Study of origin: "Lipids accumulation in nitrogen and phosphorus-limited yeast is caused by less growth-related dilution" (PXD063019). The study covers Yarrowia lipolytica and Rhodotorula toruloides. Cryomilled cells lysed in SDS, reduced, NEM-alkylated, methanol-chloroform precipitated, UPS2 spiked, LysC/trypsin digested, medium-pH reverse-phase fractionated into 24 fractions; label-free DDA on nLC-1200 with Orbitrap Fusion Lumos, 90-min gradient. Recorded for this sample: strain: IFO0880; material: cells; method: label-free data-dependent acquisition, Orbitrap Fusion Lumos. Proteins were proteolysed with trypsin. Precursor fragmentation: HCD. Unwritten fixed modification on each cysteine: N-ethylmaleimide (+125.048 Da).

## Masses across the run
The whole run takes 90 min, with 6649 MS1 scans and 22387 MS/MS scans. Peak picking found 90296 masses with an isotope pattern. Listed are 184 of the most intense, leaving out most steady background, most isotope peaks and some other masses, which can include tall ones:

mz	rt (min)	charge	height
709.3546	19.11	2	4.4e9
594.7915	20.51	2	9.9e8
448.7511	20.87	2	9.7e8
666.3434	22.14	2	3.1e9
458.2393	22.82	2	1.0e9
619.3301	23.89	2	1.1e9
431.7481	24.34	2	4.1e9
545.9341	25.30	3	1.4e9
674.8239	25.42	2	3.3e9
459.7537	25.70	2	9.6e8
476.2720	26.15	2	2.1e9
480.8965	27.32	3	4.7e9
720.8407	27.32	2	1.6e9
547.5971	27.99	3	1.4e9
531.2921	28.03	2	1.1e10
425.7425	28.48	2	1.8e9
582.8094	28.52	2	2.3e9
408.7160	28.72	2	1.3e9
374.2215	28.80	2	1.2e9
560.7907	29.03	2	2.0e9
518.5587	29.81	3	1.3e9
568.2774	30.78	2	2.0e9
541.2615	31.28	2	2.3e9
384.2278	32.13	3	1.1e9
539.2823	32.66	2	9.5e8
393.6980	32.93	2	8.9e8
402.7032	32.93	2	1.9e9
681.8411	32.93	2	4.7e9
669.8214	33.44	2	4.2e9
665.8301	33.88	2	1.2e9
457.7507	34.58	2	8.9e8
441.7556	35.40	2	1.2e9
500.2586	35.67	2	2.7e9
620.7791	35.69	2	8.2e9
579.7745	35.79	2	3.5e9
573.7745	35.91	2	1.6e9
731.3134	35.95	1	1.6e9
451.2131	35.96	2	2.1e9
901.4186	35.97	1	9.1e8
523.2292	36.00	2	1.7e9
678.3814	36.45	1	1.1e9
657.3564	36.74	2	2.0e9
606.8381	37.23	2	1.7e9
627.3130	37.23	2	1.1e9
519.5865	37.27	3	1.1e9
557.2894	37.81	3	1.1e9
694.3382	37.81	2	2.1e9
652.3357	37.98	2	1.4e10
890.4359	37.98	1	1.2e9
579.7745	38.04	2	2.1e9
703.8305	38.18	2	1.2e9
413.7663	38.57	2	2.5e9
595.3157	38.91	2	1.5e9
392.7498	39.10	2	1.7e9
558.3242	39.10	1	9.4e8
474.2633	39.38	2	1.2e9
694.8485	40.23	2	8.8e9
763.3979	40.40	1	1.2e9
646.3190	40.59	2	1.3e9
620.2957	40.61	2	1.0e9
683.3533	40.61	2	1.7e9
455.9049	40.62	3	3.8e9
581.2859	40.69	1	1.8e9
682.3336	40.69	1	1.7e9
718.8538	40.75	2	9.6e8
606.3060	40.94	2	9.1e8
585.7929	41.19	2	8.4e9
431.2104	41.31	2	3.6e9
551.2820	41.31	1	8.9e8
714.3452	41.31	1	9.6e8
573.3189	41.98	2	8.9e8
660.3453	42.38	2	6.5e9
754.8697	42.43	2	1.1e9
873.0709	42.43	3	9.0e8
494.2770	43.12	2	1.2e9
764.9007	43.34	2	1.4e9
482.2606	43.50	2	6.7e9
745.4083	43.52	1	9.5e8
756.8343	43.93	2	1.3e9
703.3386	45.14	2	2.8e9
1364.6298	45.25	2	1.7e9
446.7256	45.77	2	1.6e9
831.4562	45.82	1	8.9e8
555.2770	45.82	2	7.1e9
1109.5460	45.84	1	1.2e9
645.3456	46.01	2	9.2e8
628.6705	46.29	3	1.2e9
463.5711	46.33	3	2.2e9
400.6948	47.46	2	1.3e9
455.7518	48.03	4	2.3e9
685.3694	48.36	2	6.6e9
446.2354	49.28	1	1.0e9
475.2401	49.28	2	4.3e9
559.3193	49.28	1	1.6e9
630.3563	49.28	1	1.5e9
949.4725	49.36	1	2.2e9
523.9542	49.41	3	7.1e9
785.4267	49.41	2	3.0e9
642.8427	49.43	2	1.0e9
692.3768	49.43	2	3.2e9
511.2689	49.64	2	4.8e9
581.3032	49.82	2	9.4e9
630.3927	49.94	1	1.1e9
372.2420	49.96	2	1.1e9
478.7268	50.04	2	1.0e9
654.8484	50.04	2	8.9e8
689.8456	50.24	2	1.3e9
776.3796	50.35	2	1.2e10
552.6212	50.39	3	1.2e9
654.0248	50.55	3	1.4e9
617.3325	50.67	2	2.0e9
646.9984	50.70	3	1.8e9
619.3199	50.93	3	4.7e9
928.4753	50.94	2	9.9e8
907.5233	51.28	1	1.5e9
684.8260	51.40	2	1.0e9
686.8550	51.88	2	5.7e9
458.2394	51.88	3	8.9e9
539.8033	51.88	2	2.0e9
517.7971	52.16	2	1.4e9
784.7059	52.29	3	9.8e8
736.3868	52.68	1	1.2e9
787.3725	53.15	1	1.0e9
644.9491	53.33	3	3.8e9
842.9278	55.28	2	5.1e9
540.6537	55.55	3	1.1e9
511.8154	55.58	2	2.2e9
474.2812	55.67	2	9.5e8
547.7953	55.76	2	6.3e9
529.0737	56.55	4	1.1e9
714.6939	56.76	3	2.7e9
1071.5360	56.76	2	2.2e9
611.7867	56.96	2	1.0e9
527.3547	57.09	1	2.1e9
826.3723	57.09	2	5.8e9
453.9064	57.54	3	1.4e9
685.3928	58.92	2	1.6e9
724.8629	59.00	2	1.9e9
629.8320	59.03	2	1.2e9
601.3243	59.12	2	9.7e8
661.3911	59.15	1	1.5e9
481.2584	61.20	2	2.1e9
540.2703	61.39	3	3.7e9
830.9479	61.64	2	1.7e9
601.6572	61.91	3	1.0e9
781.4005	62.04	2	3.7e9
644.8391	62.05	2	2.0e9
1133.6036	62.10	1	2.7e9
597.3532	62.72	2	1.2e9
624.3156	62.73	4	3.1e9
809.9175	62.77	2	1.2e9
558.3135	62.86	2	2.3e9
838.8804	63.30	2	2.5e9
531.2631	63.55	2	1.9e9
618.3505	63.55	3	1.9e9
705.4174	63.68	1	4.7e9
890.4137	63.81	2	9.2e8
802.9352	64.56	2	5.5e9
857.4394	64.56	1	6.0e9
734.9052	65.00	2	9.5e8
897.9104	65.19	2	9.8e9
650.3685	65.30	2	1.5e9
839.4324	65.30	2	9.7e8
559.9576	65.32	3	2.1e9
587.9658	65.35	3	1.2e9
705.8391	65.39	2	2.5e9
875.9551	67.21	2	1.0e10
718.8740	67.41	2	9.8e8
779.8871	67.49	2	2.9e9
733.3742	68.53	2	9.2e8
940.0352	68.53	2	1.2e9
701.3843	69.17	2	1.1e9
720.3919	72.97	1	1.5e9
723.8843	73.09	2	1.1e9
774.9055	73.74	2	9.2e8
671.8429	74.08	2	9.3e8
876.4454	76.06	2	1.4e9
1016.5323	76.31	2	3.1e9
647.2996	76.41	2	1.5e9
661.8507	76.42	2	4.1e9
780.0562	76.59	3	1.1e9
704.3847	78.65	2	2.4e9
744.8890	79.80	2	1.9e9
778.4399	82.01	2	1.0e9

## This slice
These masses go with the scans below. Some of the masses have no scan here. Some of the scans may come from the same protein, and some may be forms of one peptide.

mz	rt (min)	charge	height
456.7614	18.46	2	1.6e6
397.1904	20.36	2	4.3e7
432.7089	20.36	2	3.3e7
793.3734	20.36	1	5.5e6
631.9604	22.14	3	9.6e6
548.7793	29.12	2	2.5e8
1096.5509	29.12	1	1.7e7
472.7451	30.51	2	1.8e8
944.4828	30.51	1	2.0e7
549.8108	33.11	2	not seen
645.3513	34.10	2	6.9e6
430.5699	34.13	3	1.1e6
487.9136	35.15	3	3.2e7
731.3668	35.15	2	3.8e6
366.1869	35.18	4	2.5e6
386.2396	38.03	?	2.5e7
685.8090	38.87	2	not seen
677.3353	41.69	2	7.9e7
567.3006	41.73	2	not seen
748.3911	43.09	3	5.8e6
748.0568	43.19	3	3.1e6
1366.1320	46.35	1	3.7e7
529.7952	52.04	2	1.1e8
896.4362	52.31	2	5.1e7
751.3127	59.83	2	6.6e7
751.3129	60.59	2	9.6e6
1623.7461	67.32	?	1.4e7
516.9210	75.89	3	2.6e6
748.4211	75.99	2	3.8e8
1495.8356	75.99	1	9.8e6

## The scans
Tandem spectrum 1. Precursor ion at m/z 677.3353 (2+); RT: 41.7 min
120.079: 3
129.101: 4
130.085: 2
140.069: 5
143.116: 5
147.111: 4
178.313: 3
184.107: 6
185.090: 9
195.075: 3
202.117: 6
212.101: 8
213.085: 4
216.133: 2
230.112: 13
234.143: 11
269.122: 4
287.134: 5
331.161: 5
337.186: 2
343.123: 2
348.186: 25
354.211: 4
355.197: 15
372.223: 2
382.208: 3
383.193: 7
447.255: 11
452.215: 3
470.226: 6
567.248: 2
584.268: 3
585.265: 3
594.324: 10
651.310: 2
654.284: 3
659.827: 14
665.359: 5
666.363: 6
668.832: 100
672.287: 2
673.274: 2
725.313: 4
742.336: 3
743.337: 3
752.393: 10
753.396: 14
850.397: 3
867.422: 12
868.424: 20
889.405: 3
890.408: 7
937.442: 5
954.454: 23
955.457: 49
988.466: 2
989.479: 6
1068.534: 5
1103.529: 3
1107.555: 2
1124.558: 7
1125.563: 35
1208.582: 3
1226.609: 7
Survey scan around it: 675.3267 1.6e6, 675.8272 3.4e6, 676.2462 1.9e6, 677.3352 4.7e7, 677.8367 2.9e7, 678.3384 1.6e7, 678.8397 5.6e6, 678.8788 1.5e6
Ranking: {"QTGLSDSAFVNSK": "almost certain, 99%"}
Protein: HECT-type E3 ubiquitin transferase (FGENESH: predicted gene_1.791, A0A0K3C8X7)
Ion assignments:
mz,ion
348.186,y3
954.454,y9
230.112,b2
867.422,y8
234.143,y2
447.255,y4
594.324,y5
752.393,y7
212.101,b2-H2O
383.193,b4-NH3
1124.558,y11
202.117,a2
470.226,b5-NH3
665.359,y6
287.134,b3
331.161,y3-NH3
213.085,b2-NH3
269.122,b3-H2O
147.111,y1
129.101,y1-H2O
889.405,b9-H2O
382.208,b4-H2O
120.079,imm. F
850.397,y8-NH3
584.268,b6-H2O
1208.582,y12-NH3
742.336,b8-H2O
988.466,b10-H2O
216.133,y2-H2O
672.287,b7-NH3
130.085,y1-NH3

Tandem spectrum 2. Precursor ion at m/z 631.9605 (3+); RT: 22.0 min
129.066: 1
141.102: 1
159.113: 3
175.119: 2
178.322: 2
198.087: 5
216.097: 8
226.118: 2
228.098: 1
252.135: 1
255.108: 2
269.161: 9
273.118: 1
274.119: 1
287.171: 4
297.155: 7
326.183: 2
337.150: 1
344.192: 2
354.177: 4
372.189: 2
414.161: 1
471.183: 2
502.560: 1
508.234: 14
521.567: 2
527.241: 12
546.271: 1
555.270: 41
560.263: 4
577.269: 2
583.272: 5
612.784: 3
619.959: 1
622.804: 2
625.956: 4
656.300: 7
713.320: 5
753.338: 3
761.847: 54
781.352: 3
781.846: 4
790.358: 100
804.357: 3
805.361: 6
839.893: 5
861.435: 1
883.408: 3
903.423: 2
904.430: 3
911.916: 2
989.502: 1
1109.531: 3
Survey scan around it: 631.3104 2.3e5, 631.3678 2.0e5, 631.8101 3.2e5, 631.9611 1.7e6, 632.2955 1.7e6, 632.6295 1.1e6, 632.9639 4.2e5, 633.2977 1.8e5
Ranking: {"AGSVGPNSDPTYGEGSSRR": "almost certain, 99%"}
Protein: Methionine aminopeptidase (AAT19DRAFT_15882, A0A2T0A531)
Ion assignments:
mz,ion
790.358,y15++
761.847,y14++
555.270,y10++
216.097,b3
656.300,y12++
297.155,b4-H2O
839.893,y16++
713.320,y13++
198.087,b3-H2O
560.263,y16+++
781.846,y15-NH3++
625.956,p-H2O+++
354.177,b5-H2O
883.408,y17++
781.352,y15-H2O++
612.784,y11++
1109.531,y10
753.338,y14-NH3++
175.119,y1
911.916,y18++
372.189,b5
344.192,a5
129.066,b2
414.161,PNSD internal

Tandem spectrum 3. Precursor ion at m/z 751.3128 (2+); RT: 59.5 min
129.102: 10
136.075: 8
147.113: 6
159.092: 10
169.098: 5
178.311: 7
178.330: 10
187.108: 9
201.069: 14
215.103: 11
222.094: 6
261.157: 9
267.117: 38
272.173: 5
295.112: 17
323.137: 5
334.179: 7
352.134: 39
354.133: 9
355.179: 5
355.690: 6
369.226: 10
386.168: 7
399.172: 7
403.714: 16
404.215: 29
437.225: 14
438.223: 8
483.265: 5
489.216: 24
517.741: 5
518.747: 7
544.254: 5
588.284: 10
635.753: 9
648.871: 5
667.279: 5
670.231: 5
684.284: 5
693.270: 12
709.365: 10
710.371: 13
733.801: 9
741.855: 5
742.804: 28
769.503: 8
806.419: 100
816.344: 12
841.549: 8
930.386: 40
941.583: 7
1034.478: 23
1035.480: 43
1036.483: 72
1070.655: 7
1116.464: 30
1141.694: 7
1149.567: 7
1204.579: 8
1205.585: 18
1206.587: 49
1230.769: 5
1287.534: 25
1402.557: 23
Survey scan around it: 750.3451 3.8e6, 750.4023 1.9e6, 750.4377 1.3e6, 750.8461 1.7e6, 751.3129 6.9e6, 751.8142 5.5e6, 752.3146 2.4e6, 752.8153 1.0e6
Ranking: {"VDGNWNCVCNK": "almost certain, 99%"}
Protein: Heparinase II/III-like C-terminal domain-containing protein (AAT19DRAFT_14453, A0A2T0ABP9)
Ion assignments:
mz,ion
930.386,y6
1116.464,y7
742.804,p-NH3++
1287.534,y9
489.216,y3
1402.557,y10
693.270,y10-NH3++
816.344,y5
215.103,b2
129.102,y1-H2O
588.284,y4
159.092,imm. W
187.108,a2
635.753,y9-NH3++
261.157,y2
386.168,b4
147.113,y1
670.231,NCVC internal

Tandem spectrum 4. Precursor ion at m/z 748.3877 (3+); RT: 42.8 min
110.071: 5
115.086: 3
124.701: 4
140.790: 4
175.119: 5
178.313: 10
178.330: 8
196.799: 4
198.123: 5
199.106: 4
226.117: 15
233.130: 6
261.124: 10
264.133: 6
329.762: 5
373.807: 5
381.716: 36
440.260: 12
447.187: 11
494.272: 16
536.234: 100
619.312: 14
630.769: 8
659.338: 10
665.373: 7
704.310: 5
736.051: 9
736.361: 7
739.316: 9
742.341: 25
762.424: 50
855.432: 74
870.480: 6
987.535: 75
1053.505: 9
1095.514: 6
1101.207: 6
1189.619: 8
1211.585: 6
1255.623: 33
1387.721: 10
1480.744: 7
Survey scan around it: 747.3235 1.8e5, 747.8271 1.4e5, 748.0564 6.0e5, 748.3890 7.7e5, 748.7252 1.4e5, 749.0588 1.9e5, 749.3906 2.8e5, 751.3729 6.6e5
Ranking: {"RQVDQDIPTTTPQPPQPPAR selected as M+1": "highly likely, 90%"}
Protein: Methionine aminopeptidase (AAT19DRAFT_15882, A0A2T0A531)
Ion assignments:
mz,ion
987.535,y9
855.432,b7
762.424,y7
381.716,y7++
1255.623,b11
742.341,b6
494.272,y9++
226.117,PQ internal
619.312,b11-H2O++
440.260,y4
1387.721,y13
1189.619,y11
1480.744,b13
665.373,y6
198.123,PQ-CO internal
175.119,y1
199.106,PT internal

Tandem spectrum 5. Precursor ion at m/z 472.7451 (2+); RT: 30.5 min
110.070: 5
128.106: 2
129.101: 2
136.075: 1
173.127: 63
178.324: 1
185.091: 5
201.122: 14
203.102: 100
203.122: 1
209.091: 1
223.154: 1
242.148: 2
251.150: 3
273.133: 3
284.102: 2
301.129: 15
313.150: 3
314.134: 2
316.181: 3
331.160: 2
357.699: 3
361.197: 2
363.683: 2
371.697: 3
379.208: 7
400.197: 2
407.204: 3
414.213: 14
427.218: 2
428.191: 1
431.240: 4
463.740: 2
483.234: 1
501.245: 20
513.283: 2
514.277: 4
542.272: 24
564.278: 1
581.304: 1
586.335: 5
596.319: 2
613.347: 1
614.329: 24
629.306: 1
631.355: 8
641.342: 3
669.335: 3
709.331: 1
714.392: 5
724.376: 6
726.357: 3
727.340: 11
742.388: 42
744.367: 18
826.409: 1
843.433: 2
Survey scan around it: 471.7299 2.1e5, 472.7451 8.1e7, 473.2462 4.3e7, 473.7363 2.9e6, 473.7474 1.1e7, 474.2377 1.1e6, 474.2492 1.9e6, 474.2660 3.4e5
Ranking: {"TVYHIQPS": "almost certain, 99%"}
Protein: S-adenosylmethionine synthase (AAT19DRAFT_13771, A0A2T0A9U3)
Ion assignments:
mz,ion
203.102,y2
173.127,a2
742.388,b6
614.329,b5
542.272,YHIQ internal
501.245,b4
744.367,y6
301.129,YH internal
414.213,YHI internal
201.122,b2
727.340,y6-NH3
379.208,HIQ internal
724.376,b6-H2O
586.335,a5
714.392,a6
185.091,y2-H2O
110.070,imm. H
251.150,HI internal
371.697,b6++
313.150,y3-H2O
726.357,y6-H2O
273.133,YH-CO internal
596.319,b5-H2O
463.740,p-H2O++
331.160,y3
400.197,VYH internal
427.218,y4-NH3
242.148,IQ internal
843.433,y7
363.683,y6-H2O++
314.134,y3-NH3
513.283,VYHI internal
564.278,y5-NH3
136.075,imm. Y
581.304,y5
826.409,y7-NH3
483.234,b4-H2O
223.154,HI-CO internal

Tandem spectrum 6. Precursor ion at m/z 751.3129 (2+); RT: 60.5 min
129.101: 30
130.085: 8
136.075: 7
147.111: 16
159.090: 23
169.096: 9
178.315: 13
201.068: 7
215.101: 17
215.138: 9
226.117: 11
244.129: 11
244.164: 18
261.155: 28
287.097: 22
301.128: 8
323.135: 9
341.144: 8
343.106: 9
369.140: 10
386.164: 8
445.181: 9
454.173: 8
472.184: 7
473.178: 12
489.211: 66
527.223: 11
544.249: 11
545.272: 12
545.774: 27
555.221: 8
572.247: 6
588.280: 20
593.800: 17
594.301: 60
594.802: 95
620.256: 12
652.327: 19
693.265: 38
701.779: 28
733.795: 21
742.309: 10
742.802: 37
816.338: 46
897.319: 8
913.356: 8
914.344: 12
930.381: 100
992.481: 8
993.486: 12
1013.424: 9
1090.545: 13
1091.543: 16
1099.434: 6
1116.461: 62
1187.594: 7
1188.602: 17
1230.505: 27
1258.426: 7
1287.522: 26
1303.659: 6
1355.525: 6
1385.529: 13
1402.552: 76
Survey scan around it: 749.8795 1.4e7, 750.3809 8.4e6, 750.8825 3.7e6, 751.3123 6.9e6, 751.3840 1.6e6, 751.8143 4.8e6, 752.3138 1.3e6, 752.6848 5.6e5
Same precursor as scan 3. The peaks in common include scan 3's y2, y3, y4, y5, y6, y7, y9 and y10.
Ranking: {"VDGNWNCVCNK": "almost certain, 99%"}
Protein: Heparinase II/III-like C-terminal domain-containing protein (AAT19DRAFT_14453, A0A2T0ABP9)
Ion assignments:
mz,ion
930.381,y6
1402.552,y10
489.211,y3
1116.461,y7
816.338,y5
693.265,y10-NH3++
742.802,p-NH3++
129.101,y1-H2O
701.779,y10++
261.155,y2
1230.505,y8
1287.522,y9
159.090,imm. W
287.097,DGN internal
588.280,y4
215.101,b2
147.111,y1
1385.529,y10-NH3
914.344,b7
473.178,DGNW internal
544.249,a5
244.129,a3
369.140,b4-NH3
742.309,p-H2O++
343.106,NC internal
1013.424,b8
386.164,b4
301.128,NW internal
913.356,y6-NH3
555.221,b5-NH3
130.085,y1-NH3
897.319,b7-NH3
472.184,y3-NH3
1099.434,y7-NH3
572.247,b5
1355.525,b10

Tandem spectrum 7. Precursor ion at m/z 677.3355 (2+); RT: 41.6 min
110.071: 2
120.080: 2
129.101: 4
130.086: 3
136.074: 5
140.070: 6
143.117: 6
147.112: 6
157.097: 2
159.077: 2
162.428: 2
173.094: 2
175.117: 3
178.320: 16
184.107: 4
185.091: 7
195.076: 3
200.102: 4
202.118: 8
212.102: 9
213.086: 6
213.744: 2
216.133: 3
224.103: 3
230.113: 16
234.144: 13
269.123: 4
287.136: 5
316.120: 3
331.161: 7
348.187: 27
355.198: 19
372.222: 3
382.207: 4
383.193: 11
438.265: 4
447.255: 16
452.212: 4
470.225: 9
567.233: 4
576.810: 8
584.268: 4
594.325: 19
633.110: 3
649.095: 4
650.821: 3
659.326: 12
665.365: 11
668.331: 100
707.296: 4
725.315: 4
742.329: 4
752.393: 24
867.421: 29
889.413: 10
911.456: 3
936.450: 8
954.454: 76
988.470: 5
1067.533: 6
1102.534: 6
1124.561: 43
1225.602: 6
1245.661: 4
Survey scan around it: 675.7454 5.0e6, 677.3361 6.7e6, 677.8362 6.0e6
Same precursor as scan 1 and at about the same time. Shared peaks include scan 1's y3, y4, y5, y6, y7, y8, y9 and y11.
Ranking: {"QTGLSDSAFVNSK": "almost certain, 99%"}
Protein: HECT-type E3 ubiquitin transferase (FGENESH: predicted gene_1.791, A0A0K3C8X7)
Ion assignments:
mz,ion
668.331,p-H2O++
954.454,y9
1124.561,y11
867.421,y8
348.187,y3
752.393,y7
594.325,y5
230.113,b2
447.255,y4
234.144,y2
665.365,y6
383.193,b4-NH3
889.413,b9-H2O
212.102,b2-H2O
470.225,b5-NH3
202.118,a2
936.450,y9-H2O
331.161,y3-NH3
213.086,b2-NH3
1067.533,y10
147.112,y1
1225.602,y12
287.136,b3
988.470,b10-H2O
742.329,b8-H2O
269.123,b3-H2O
584.268,b6-H2O
382.207,b4-H2O
129.101,y1-H2O
216.133,y2-H2O
130.086,y1-NH3
120.080,imm. F
159.077,TG internal

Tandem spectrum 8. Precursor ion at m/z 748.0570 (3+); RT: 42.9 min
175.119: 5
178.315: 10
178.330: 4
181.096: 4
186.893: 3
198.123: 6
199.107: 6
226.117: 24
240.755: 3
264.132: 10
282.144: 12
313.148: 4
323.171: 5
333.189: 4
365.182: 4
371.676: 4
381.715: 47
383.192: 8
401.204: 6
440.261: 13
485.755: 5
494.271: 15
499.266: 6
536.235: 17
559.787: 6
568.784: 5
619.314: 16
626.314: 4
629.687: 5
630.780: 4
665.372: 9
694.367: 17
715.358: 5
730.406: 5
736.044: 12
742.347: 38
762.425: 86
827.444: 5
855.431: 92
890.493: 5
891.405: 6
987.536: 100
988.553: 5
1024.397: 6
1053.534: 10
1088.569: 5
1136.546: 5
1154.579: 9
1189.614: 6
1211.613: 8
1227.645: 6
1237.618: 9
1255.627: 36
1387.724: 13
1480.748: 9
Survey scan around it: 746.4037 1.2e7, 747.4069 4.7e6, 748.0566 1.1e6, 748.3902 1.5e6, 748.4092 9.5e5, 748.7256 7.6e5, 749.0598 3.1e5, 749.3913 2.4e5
Ranking: {"RQVDQDIPTTTPQPPQPPAR": "almost certain, 99%"}
Protein: Methionine aminopeptidase (AAT19DRAFT_15882, A0A2T0A531)
Ion assignments:
mz,ion
987.536,y9
855.431,b7
762.425,y7
381.715,y7++
742.347,b6
1255.627,b11
226.117,PQ internal
694.367,y13++
619.314,b11-H2O++
494.271,y9++
440.261,y4
1387.724,y13
1053.534,b9
1154.579,b10
1480.748,b13
665.372,y6
1237.618,b11-H2O
401.204,PTTT internal
499.266,b4
199.107,PT internal
198.123,PQ-CO internal
175.119,y1
568.784,b10-H2O++
323.171,PQP internal
485.755,y9-NH3++
890.493,y8
371.676,b6++
626.314,PTTTPQ internal
333.189,y6++
181.096,PT-H2O internal

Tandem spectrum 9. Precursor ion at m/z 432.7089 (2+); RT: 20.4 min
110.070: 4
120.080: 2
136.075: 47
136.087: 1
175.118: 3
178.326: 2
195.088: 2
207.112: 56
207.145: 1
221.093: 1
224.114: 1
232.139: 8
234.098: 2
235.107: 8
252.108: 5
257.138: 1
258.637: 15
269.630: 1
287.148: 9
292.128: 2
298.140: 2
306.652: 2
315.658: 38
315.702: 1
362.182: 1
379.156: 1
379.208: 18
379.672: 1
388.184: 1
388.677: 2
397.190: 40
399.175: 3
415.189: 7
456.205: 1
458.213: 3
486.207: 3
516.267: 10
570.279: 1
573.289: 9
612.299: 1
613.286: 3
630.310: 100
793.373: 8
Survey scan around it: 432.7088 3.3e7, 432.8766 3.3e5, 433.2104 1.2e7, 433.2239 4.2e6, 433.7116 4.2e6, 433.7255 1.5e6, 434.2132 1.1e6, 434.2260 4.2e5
Ranking: {"AYGGHFGR": "almost certain, 99%"}
Protein: S-adenosylmethionine synthase (AAT19DRAFT_13771, A0A2T0A9U3)
Ion assignments:
mz,ion
630.310,y6
207.112,a2
136.075,imm. Y
397.190,y7++
315.658,y6++
379.208,y3
258.637,y4++
516.267,y4
573.289,y5
287.148,y5++
235.107,b2
232.139,y2
793.373,y7
252.108,GGH internal
110.070,imm. H
613.286,y6-NH3
175.118,y1
458.213,a5
399.175,GGHF internal
486.207,b5
120.080,imm. F
388.677,y7-NH3++
292.128,b3
195.088,GH internal
362.182,y3-NH3
221.093,YG internal

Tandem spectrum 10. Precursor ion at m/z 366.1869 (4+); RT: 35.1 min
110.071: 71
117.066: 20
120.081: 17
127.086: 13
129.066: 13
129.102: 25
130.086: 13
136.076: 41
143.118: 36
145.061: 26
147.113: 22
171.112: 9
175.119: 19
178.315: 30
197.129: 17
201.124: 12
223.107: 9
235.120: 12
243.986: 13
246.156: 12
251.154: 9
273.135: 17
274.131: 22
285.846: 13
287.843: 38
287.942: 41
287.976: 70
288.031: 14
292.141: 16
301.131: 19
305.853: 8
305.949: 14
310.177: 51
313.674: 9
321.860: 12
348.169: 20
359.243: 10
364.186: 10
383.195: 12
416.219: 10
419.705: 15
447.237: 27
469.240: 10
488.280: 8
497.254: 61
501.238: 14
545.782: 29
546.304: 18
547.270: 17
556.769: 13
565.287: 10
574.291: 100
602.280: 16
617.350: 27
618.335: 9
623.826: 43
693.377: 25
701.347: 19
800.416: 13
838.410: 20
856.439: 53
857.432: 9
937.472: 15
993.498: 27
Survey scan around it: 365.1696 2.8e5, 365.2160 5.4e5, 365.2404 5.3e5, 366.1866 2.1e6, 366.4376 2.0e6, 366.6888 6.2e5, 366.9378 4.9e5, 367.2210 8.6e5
Ranking: {"SGAVGPHYFVHYK": "almost certain, 99%"}
Protein: Chromatin modification-related protein EAF3 (FGENESH: predicted gene_9.269, A0A0K3CK49)
Ion assignments:
mz,ion
574.291,y9++
110.071,imm. H
497.254,y7++
856.439,y6
310.177,y2
623.826,y10++
136.076,imm. Y
143.118,AV-CO internal
545.782,y8++
447.237,y3
993.498,y7
145.061,b2
129.102,y1-H2O
693.377,y5
147.113,y1
117.066,a2
301.131,HY internal
546.304,y4
273.135,HY-CO internal
120.081,imm. F
547.270,HYFV internal
292.141,GPH internal
129.066,GA internal
130.086,y1-NH3
383.195,y9+++
235.120,PH internal
469.240,b6
364.186,y8+++
416.219,y10+++
171.112,AV internal

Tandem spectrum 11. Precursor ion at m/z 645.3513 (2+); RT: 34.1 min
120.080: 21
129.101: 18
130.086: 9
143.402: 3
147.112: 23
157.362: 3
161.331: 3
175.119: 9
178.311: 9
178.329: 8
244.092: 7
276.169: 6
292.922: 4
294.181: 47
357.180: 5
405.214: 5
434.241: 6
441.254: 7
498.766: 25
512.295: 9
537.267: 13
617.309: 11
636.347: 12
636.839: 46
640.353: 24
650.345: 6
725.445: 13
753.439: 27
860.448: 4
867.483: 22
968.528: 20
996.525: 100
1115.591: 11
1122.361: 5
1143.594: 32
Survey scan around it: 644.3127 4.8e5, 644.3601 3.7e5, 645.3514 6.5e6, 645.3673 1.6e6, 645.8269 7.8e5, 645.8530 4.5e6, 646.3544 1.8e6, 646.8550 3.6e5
Ranking: {"RGVQAQINEFK": "almost certain, 99%"}
Protein: HECT-type E3 ubiquitin transferase (FGENESH: predicted gene_1.791, A0A0K3C8X7)
Ion assignments:
mz,ion
996.525,b9
294.181,y2
636.839,p-NH3++
1143.594,b10
753.439,b7
498.766,b9++
640.353,b6
147.112,y1
867.483,b8
120.080,imm. F
968.528,a9
129.101,y1-H2O
725.445,a7
537.267,y4
636.347,p-H2O++
1115.591,y10-H2O
130.086,y1-NH3
512.295,b5
441.254,b4
244.092,NE internal
276.169,y2-H2O
650.345,y5
434.241,b8++
357.180,INE internal
405.214,y3-H2O

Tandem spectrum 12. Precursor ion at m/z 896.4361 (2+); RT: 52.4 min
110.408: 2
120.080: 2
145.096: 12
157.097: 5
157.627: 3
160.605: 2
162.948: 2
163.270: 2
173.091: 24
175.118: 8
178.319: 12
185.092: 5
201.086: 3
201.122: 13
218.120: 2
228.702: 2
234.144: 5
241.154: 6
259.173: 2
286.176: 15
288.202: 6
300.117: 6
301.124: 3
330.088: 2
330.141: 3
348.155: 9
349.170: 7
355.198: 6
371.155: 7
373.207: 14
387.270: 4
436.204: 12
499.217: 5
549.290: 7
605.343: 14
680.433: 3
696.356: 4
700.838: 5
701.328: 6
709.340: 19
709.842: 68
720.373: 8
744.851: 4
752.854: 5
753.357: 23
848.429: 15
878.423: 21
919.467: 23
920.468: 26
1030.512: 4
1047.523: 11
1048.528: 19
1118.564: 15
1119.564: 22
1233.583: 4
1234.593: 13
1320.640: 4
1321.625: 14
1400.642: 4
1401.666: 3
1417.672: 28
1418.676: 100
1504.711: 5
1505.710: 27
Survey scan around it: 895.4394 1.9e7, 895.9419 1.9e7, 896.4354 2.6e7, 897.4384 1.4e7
Ranking: {"TALSPSDAQAQDSMVLR selected as M+2": "highly likely, 90%"}
Protein: HECT-type E3 ubiquitin transferase (FGENESH: predicted gene_1.791, A0A0K3C8X7)
Ion assignments:
mz,ion
1418.676,y13 isotope
709.842,y13++ isotope
1417.672,y13
1505.710,y14 isotope
920.468,y8 isotope
173.091,b2
753.357,y14++ isotope
919.467,y8
1119.564,y10 isotope
1048.528,y9 isotope
709.340,y13++
286.176,b3
1118.564,y10
848.429,y7
605.343,y5
373.207,b4
1234.593,y11 isotope
145.096,a2
1047.523,y9
720.373,y6
175.118,y1
371.155,PSDA internal
288.202,y2
300.117,PSD internal
355.198,b4-H2O
1504.711,y14
499.217,PSDAQ internal
752.854,y14++
387.270,y3
1233.583,y11
1400.642,y13-NH3

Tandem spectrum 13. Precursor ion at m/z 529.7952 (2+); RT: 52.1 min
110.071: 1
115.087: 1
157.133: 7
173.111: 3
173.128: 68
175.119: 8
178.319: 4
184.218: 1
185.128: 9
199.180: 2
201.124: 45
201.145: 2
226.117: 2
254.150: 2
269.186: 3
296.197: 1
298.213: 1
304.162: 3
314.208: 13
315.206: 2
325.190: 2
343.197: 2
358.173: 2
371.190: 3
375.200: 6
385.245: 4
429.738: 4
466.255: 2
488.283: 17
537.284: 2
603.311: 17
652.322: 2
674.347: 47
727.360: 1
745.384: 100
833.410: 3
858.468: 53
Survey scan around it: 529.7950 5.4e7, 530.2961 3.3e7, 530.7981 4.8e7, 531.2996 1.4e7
Ranking: {"SLIAADLAER": "almost certain, 99%"}
Protein: S-adenosylmethionine synthase (AAT19DRAFT_13771, A0A2T0A9U3)
Ion assignments:
mz,ion
745.384,y7
173.128,a2
858.468,y8
674.347,y6
201.124,b2
603.311,y5
488.283,y4
314.208,b3
185.128,IA internal
175.119,y1
157.133,IA-CO internal
375.200,y3
385.245,b4
429.738,y8++
371.190,IAAD internal
304.162,y2
358.173,y3-NH3
296.197,b3-H2O
298.213,LIA internal

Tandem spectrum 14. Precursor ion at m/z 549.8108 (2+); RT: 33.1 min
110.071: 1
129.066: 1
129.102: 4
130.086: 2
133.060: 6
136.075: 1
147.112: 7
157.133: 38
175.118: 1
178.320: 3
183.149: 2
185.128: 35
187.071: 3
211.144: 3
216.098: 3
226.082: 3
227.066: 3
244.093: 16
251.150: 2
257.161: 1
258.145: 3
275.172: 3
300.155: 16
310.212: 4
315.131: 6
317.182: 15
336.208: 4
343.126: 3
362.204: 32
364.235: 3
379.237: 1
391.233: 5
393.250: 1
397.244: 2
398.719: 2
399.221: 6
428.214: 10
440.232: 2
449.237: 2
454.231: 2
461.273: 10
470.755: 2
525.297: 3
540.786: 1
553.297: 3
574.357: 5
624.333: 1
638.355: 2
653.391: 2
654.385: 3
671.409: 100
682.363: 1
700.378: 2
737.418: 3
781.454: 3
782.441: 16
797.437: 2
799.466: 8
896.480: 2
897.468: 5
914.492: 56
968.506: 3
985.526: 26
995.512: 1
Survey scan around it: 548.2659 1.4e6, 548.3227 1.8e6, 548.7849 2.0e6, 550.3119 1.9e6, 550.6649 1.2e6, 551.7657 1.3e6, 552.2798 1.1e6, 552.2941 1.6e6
Ranking: {"IADQPLVSQK": "about even, 50%", "LADQPLVSQK": "about even, 50%"}
The sequence fits with Ile and with Leu.
Protein: HECT-type E3 ubiquitin transferase (FGENESH: predicted gene_1.791, A0A0K3C8X7)
Ion assignments, taking the likeliest candidate:
mz,ion
671.409,y6
914.492,y8
157.133,a2
185.128,b2
362.204,y3
985.526,y9
244.093,DQ internal
300.155,b3
782.441,y7-NH3
461.273,y4
428.214,b4
799.466,y7
147.112,y1
315.131,ADQ internal
574.357,y5
897.468,y8-NH3
391.233,y7-H2O++
336.208,y6++
129.102,y1-H2O
310.212,PLV internal
211.144,PL internal
968.506,y9-NH3
258.145,y2-NH3
781.454,y7-H2O
216.098,SQ internal
275.172,y2
654.385,y6-NH3
187.071,AD internal
737.418,b7
454.231,DQPL internal
183.149,PL-CO internal
896.480,y8-H2O
130.086,y1-NH3
449.237,y8-NH3++
397.244,PLVS internal
638.355,b6
257.161,y2-H2O

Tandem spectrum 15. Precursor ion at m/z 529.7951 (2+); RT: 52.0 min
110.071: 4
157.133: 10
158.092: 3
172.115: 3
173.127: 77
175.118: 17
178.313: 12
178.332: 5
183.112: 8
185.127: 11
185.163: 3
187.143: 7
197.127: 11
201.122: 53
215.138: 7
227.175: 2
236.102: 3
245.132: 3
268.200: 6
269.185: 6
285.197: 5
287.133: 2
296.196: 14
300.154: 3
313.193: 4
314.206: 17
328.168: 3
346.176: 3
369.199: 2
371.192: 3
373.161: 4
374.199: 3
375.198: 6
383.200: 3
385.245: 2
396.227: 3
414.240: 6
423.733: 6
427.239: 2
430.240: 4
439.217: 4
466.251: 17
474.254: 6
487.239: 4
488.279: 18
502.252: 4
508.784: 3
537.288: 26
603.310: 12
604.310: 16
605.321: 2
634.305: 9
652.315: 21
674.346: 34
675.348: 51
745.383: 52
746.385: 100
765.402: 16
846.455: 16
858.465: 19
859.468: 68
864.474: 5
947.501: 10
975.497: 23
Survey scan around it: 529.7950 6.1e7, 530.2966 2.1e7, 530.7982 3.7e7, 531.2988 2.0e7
Same precursor as scan 13 and at about the same time. Shared peaks include scan 13's b4, y1, y3, y4, y5, y6, y7 and y8.
Ranking: {"SLIAADLAER": "almost certain, 99%"}
Protein: S-adenosylmethionine synthase (AAT19DRAFT_13771, A0A2T0A9U3)
Ion assignments:
mz,ion
173.127,a2
201.122,b2
745.383,y7
674.346,y6
858.465,y8
488.279,y4
175.118,y1
314.206,b3
296.196,b3-H2O
603.310,y5
183.112,b2-H2O
375.198,y3
300.154,ADL internal
371.192,IAAD internal
158.092,y1-NH3
287.133,y2-NH3
385.245,b4

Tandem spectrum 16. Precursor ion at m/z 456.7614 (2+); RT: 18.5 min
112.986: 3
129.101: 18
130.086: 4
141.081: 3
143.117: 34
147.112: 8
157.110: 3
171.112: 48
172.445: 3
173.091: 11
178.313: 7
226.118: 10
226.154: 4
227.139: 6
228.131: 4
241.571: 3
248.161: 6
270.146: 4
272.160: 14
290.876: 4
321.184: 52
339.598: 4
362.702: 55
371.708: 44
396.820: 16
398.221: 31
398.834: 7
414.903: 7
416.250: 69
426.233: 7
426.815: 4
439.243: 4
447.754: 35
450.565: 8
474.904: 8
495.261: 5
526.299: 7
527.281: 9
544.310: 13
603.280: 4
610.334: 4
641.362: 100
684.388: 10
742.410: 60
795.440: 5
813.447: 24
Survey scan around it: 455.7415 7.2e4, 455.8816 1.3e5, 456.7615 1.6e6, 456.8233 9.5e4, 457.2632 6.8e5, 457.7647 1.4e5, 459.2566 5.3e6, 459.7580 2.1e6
Ranking: {"VATPQPATK": "almost certain, 99%"}
Protein: HECT-type E3 ubiquitin transferase (FGENESH: predicted gene_1.791, A0A0K3C8X7)
Ion assignments:
mz,ion
641.362,y6
416.250,y4
742.410,y7
362.702,y7-H2O++
321.184,y6++
171.112,b2
371.708,y7++
447.754,p-H2O++
143.117,a2
398.221,y8-H2O++
813.447,y8
129.101,y1-H2O
272.160,b3
544.310,y5
173.091,AT internal
226.118,PQ internal
527.281,y5-NH3
147.112,y1
526.299,y5-H2O
248.161,y2
795.440,y8-H2O
270.146,ATP internal
130.086,y1-NH3

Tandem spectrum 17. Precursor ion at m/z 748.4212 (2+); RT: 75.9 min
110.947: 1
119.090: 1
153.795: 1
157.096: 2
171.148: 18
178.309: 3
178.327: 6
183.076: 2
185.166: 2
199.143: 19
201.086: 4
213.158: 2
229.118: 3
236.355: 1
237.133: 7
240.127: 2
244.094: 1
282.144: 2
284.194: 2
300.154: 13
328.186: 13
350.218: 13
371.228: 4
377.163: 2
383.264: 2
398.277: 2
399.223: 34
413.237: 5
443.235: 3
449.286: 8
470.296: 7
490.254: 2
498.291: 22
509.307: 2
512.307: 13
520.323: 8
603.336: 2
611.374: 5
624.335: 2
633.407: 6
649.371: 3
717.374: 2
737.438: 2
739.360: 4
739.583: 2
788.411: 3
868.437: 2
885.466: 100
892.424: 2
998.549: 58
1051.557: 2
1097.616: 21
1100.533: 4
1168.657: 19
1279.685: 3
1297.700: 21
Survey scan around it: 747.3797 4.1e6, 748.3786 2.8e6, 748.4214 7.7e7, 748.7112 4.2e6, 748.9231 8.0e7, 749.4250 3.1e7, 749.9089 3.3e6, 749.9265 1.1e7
Ranking: {"VVEAVIPANLLDDK": "almost certain, 99%"}
Protein: S-adenosylmethionine synthase (AAT19DRAFT_13771, A0A2T0A9U3)
Ion assignments:
mz,ion
885.466,y8
998.549,y9
399.223,b4
498.291,b5
1297.700,y12
1097.616,y10
199.143,b2
1168.657,y11
171.148,a2
328.186,b3
300.154,VEA internal
470.296,a5
413.237,EAVI internal
611.374,b6
201.086,EA internal
371.228,a4
443.235,y8++
1279.685,y12-H2O
788.411,y7
229.118,VE internal
624.335,PANLLD internal
213.158,VI internal
717.374,y6
185.166,VI-CO internal
490.254,y4
509.307,PANLL internal
377.163,y3
868.437,y8-NH3
284.194,AVI internal
603.336,y5
183.076,EA-H2O internal
282.144,VEA-H2O internal

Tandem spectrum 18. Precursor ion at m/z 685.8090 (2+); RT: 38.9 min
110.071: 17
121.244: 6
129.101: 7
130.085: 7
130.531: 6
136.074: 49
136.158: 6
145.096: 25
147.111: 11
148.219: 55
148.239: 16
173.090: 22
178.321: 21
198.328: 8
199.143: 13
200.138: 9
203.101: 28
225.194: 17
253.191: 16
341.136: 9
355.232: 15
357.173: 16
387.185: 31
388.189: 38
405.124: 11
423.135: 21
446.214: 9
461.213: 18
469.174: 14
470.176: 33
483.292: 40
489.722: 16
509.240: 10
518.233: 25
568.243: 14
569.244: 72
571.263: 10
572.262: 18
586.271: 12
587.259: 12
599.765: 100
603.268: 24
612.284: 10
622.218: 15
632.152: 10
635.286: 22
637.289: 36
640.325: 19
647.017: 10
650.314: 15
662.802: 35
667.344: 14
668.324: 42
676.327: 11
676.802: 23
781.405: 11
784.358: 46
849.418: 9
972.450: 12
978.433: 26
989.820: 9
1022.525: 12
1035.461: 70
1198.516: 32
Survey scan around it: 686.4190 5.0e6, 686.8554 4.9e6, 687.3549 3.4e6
Ranking: {"TAYGGHFGREEF": "almost certain, 99%"}
Protein: S-adenosylmethionine synthase (AAT19DRAFT_13771, A0A2T0A9U3)
Ion assignments:
mz,ion
599.765,y10++
569.244,b6-H2O
1035.461,y9
136.074,imm. Y
784.358,y6
637.289,y5
1198.516,y10
978.433,y8
145.096,a2
518.233,y9++
603.268,b11++
676.802,p-H2O++
635.286,y11++
173.090,b2
461.213,y7++
110.071,imm. H
489.722,y8++
587.259,b6

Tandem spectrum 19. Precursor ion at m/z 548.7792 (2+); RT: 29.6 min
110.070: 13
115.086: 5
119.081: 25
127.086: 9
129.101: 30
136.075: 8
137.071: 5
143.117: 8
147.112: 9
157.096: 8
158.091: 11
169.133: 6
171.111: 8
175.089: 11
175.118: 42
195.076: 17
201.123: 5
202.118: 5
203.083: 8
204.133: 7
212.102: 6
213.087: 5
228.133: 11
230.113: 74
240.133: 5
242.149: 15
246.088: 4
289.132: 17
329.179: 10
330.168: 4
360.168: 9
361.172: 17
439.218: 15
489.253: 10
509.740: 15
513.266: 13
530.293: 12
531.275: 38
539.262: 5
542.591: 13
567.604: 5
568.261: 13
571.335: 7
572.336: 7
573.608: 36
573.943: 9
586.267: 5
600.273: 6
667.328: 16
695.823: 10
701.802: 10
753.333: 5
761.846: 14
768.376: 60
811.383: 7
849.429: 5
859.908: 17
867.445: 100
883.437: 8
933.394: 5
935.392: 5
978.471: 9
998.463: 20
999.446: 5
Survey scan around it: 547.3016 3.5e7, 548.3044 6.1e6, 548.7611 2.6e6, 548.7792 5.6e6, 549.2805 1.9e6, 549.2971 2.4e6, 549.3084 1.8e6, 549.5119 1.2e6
Ranking: {"TQVTVEYEK": "almost certain, 99%"}
Protein: S-adenosylmethionine synthase (AAT19DRAFT_13771, A0A2T0A9U3)
Ion assignments:
mz,ion
867.445,y7
230.113,b2
768.376,y6
129.101,y1-H2O
667.328,y5
439.218,y3
568.261,y4
489.253,y8-H2O++
329.179,b3
147.112,y1
978.471,y8-NH3
136.075,imm. Y
212.102,b2-H2O
213.087,b2-NH3
849.429,y7-H2O
202.118,a2
330.168,TVE internal

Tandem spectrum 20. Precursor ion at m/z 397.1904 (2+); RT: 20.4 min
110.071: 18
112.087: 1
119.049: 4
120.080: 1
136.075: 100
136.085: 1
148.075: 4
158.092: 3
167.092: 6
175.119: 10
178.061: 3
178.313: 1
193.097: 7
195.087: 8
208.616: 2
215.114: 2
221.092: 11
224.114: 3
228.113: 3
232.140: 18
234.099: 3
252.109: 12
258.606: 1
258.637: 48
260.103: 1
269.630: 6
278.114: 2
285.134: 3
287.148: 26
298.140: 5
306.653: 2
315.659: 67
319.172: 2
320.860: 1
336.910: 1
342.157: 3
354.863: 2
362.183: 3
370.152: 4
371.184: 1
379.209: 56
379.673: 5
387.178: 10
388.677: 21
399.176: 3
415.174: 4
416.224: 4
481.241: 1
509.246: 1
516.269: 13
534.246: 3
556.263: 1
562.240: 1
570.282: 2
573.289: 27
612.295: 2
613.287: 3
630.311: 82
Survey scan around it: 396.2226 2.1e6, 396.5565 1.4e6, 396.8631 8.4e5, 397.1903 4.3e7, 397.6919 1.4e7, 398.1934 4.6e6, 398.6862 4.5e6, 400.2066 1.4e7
Compared with scan 9, the neutral mass is about 71.04 Da lighter. The two peak together, so the shorter may have broken off the longer in the ion source. Recurring here: that scan's y2, y3, y4, y4++, y5, y5++, y6 and y6++. Moved by the same mass: scan 9's b3 to 221.092 (b2 here), b5 to 415.174 (b4 here).
Ranking: {"YGGHFGR": "almost certain, 99%"}
Protein: S-adenosylmethionine synthase (AAT19DRAFT_13771, A0A2T0A9U3)
Ion assignments:
mz,ion
136.075,imm. Y
630.311,y6
315.659,y6++
379.209,y3
258.637,y4++
573.289,y5
287.148,y5++
388.677,p-NH3++
110.071,imm. H
232.140,y2
516.269,y4
252.109,GGH internal
221.092,b2
175.119,y1
387.178,a4
195.087,GH internal
193.097,a2
167.092,GH-CO internal
415.174,b4
342.157,GHF internal
613.287,y6-NH3
399.176,GGHF internal
362.183,y3-NH3
534.246,a5
285.134,HF internal
158.092,y1-NH3
215.114,y2-NH3
278.114,b3
562.240,b5
120.080,imm. F
556.263,y5-NH3
260.103,b3-H2O
112.087,imm. R-NH3

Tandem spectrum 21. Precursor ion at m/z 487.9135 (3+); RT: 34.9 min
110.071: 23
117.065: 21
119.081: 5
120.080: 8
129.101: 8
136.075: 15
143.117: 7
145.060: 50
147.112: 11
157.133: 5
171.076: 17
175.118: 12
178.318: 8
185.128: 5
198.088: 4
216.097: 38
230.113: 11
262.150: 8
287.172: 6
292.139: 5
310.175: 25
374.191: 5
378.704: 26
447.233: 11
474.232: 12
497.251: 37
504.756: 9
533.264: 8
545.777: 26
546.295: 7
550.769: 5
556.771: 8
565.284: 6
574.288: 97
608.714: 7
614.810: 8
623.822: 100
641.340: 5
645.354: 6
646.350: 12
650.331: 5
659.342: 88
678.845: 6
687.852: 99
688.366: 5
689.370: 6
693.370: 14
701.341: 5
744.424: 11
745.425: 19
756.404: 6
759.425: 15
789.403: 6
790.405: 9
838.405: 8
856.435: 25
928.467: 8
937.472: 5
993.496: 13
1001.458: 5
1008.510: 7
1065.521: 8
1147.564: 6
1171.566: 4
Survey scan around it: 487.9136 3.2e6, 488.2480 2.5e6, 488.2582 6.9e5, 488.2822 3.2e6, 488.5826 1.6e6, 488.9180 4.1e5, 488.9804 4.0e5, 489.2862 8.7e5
The same neutral mass as scan 10, at another charge and at about the same time. Recurring here: scan 10's y4, y5, y6, y7, y7++, y8++, y9++ and y10++.
Ranking: {"SGAVGPHYFVHYK": "almost certain, 99%"}
Protein: Chromatin modification-related protein EAF3 (FGENESH: predicted gene_9.269, A0A0K3CK49)
Ion assignments:
mz,ion
623.822,y10++
687.852,y12++
574.288,y9++
659.342,y11++
145.060,b2
216.097,b3
497.251,y7++
545.777,y8++
856.435,y6
310.175,y2
110.071,imm. H
117.065,a2
136.075,imm. Y
693.370,y5
993.496,y7
447.233,y3
147.112,y1
129.101,y1-H2O
120.080,imm. F
546.295,y4
1147.564,y9
292.139,GPH internal
198.088,b3-H2O

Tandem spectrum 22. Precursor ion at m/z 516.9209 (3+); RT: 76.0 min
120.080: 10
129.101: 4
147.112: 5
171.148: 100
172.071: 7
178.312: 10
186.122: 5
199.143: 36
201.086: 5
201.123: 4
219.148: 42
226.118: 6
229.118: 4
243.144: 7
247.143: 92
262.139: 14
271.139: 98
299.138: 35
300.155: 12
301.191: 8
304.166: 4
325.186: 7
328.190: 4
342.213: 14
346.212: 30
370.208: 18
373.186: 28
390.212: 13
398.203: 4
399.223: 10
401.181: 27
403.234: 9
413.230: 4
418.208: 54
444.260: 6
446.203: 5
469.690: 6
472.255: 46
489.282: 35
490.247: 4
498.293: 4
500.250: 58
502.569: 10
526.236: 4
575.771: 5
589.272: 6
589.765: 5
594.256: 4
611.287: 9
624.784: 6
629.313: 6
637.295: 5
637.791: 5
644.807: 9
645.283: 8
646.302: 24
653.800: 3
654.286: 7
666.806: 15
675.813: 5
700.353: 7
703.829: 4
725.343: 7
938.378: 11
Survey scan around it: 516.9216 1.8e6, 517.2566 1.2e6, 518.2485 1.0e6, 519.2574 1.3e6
Compared with scan 17, the neutral mass is about 52.91 Da heavier. Recurring here: that scan's b2, b3, b4 and b5. Shifted by that mass, divided by the ion's charge: scan 17's y8 to 938.378, y8++ to 469.690.
Ranking: {"VVEAVIPANLLDDK with an iron(III) ion in place of three protons (+52.911 Da) (unlocalised)": "highly likely, 90%"}
Protein: S-adenosylmethionine synthase (AAT19DRAFT_13771, A0A2T0A9U3)
Ion assignments:
mz,ion
171.148,a2
199.143,b2
666.806,y12-H2O++
262.139,y2
300.155,VEA internal
938.378,y8
399.223,b4
611.287,y11++
725.343,y13++
469.690,y8++
675.813,y12++
147.112,y1
575.771,y10++
129.101,y1-H2O
328.190,b3
526.236,y9++
498.293,b5

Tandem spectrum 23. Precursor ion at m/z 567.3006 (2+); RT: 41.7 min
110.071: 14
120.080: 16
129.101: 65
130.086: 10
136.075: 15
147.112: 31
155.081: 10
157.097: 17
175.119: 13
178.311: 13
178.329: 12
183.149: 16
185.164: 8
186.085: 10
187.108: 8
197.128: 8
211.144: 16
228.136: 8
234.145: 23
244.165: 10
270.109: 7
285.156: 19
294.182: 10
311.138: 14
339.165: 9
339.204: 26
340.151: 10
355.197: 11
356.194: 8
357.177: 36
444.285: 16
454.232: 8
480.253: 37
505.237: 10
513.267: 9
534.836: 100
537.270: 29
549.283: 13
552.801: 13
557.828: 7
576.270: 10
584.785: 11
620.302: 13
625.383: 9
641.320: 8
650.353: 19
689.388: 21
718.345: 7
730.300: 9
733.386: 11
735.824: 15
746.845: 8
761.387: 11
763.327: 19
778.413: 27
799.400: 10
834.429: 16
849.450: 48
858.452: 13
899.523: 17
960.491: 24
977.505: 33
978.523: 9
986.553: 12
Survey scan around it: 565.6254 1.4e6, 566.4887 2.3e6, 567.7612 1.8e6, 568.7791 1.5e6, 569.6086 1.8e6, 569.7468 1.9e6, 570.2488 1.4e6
Against scan 11, the neutral mass is about 156.10 Da lighter. The peaks in common include that scan's y1, y2, y4 and y5. Shifted by that mass: that scan's b4 to 285.156 (b3 here), b5 to 356.194 (b4 here).
Ranking: {"GVQAQINEFK": "almost certain, 99%"}
Protein: HECT-type E3 ubiquitin transferase (FGENESH: predicted gene_1.791, A0A0K3C8X7)
Ion assignments:
mz,ion
129.101,a2
849.450,y7
480.253,y8-H2O++
357.177,INE internal
977.505,y8
147.112,y1
537.270,y4
778.413,y6
960.491,y8-NH3
285.156,b3
650.353,y5
157.097,b2
120.080,imm. F
761.387,y6-NH3
294.182,y2
130.086,y1-NH3
339.165,b4-NH3
356.194,b4

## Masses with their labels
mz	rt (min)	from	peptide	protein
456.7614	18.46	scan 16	VATPQPATK	HECT-type E3 ubiquitin transferase (A0A0K3C8X7)
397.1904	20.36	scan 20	YGGHFGR	S-adenosylmethionine synthase (A0A2T0A9U3)
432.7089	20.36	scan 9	AYGGHFGR	S-adenosylmethionine synthase (A0A2T0A9U3)
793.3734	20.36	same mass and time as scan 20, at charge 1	YGGHFGR	S-adenosylmethionine synthase (A0A2T0A9U3)
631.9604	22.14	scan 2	AGSVGPNSDPTYGEGSSRR	Methionine aminopeptidase (A0A2T0A531)
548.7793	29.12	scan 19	TQVTVEYEK	S-adenosylmethionine synthase (A0A2T0A9U3)
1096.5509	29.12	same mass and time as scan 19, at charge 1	TQVTVEYEK	S-adenosylmethionine synthase (A0A2T0A9U3)
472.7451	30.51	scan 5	TVYHIQPS	S-adenosylmethionine synthase (A0A2T0A9U3)
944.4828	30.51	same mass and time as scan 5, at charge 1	TVYHIQPS	S-adenosylmethionine synthase (A0A2T0A9U3)
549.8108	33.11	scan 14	IADQPLVSQK (I or L uncertain)	HECT-type E3 ubiquitin transferase (A0A0K3C8X7)
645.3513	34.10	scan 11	RGVQAQINEFK	HECT-type E3 ubiquitin transferase (A0A0K3C8X7)
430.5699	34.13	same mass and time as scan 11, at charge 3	RGVQAQINEFK	HECT-type E3 ubiquitin transferase (A0A0K3C8X7)
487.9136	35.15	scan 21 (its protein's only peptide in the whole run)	SGAVGPHYFVHYK	Chromatin modification-related protein EAF3 (A0A0K3CK49) (rests on one peptide)
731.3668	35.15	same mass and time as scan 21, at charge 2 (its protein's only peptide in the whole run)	SGAVGPHYFVHYK	Chromatin modification-related protein EAF3 (A0A0K3CK49) (rests on one peptide)
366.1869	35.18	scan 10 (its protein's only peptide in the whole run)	SGAVGPHYFVHYK	Chromatin modification-related protein EAF3 (A0A0K3CK49) (rests on one peptide)
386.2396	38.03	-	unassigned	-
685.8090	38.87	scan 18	TAYGGHFGREEF	S-adenosylmethionine synthase (A0A2T0A9U3)
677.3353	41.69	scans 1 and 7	QTGLSDSAFVNSK	HECT-type E3 ubiquitin transferase (A0A0K3C8X7)
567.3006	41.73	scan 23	GVQAQINEFK	HECT-type E3 ubiquitin transferase (A0A0K3C8X7)
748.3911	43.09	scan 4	RQVDQDIPTTTPQPPQPPAR selected as M+1	Methionine aminopeptidase (A0A2T0A531)
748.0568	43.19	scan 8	RQVDQDIPTTTPQPPQPPAR	Methionine aminopeptidase (A0A2T0A531)
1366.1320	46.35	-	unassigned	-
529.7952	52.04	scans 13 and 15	SLIAADLAER	S-adenosylmethionine synthase (A0A2T0A9U3)
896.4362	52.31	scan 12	TALSPSDAQAQDSMVLR selected as M+2	HECT-type E3 ubiquitin transferase (A0A0K3C8X7)
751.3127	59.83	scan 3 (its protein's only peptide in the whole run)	VDGNWNCVCNK	Heparinase II/III-like C-terminal domain-containing protein (A0A2T0ABP9) (rests on one peptide)
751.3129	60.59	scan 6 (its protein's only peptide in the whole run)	VDGNWNCVCNK	Heparinase II/III-like C-terminal domain-containing protein (A0A2T0ABP9) (rests on one peptide)
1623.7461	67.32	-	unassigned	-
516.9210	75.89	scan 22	VVEAVIPANLLDDK plus an iron(III) ion in place of three protons (+52.911 Da), site not determined	S-adenosylmethionine synthase (A0A2T0A9U3)
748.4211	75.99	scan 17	VVEAVIPANLLDDK	S-adenosylmethionine synthase (A0A2T0A9U3)
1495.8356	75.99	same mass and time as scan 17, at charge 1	VVEAVIPANLLDDK	S-adenosylmethionine synthase (A0A2T0A9U3)

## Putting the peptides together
- Scans 1, 7, 11, 12, 14, 16 and 23: 6 peptides of HECT-type E3 ubiquitin transferase (FGENESH: predicted gene_1.791, A0A0K3C8X7). These scans cover residues 975-984, 1020-1036, 1425-1433, 1578-1590 and 1905-1915 of its 2059 residues.
- Scans 2, 4 and 8: 2 peptides of Methionine aminopeptidase (AAT19DRAFT_15882, A0A2T0A531). These scans cover residues 193-211 and 350-369 of its 689 residues.
- Scans 5, 9, 13, 15, 17, 18, 19, 20 and 22: 7 peptides of S-adenosylmethionine synthase (AAT19DRAFT_13771, A0A2T0A9U3). These scans cover residues 209-217, 254-275, 332-341 and 404-415 of its 425 residues.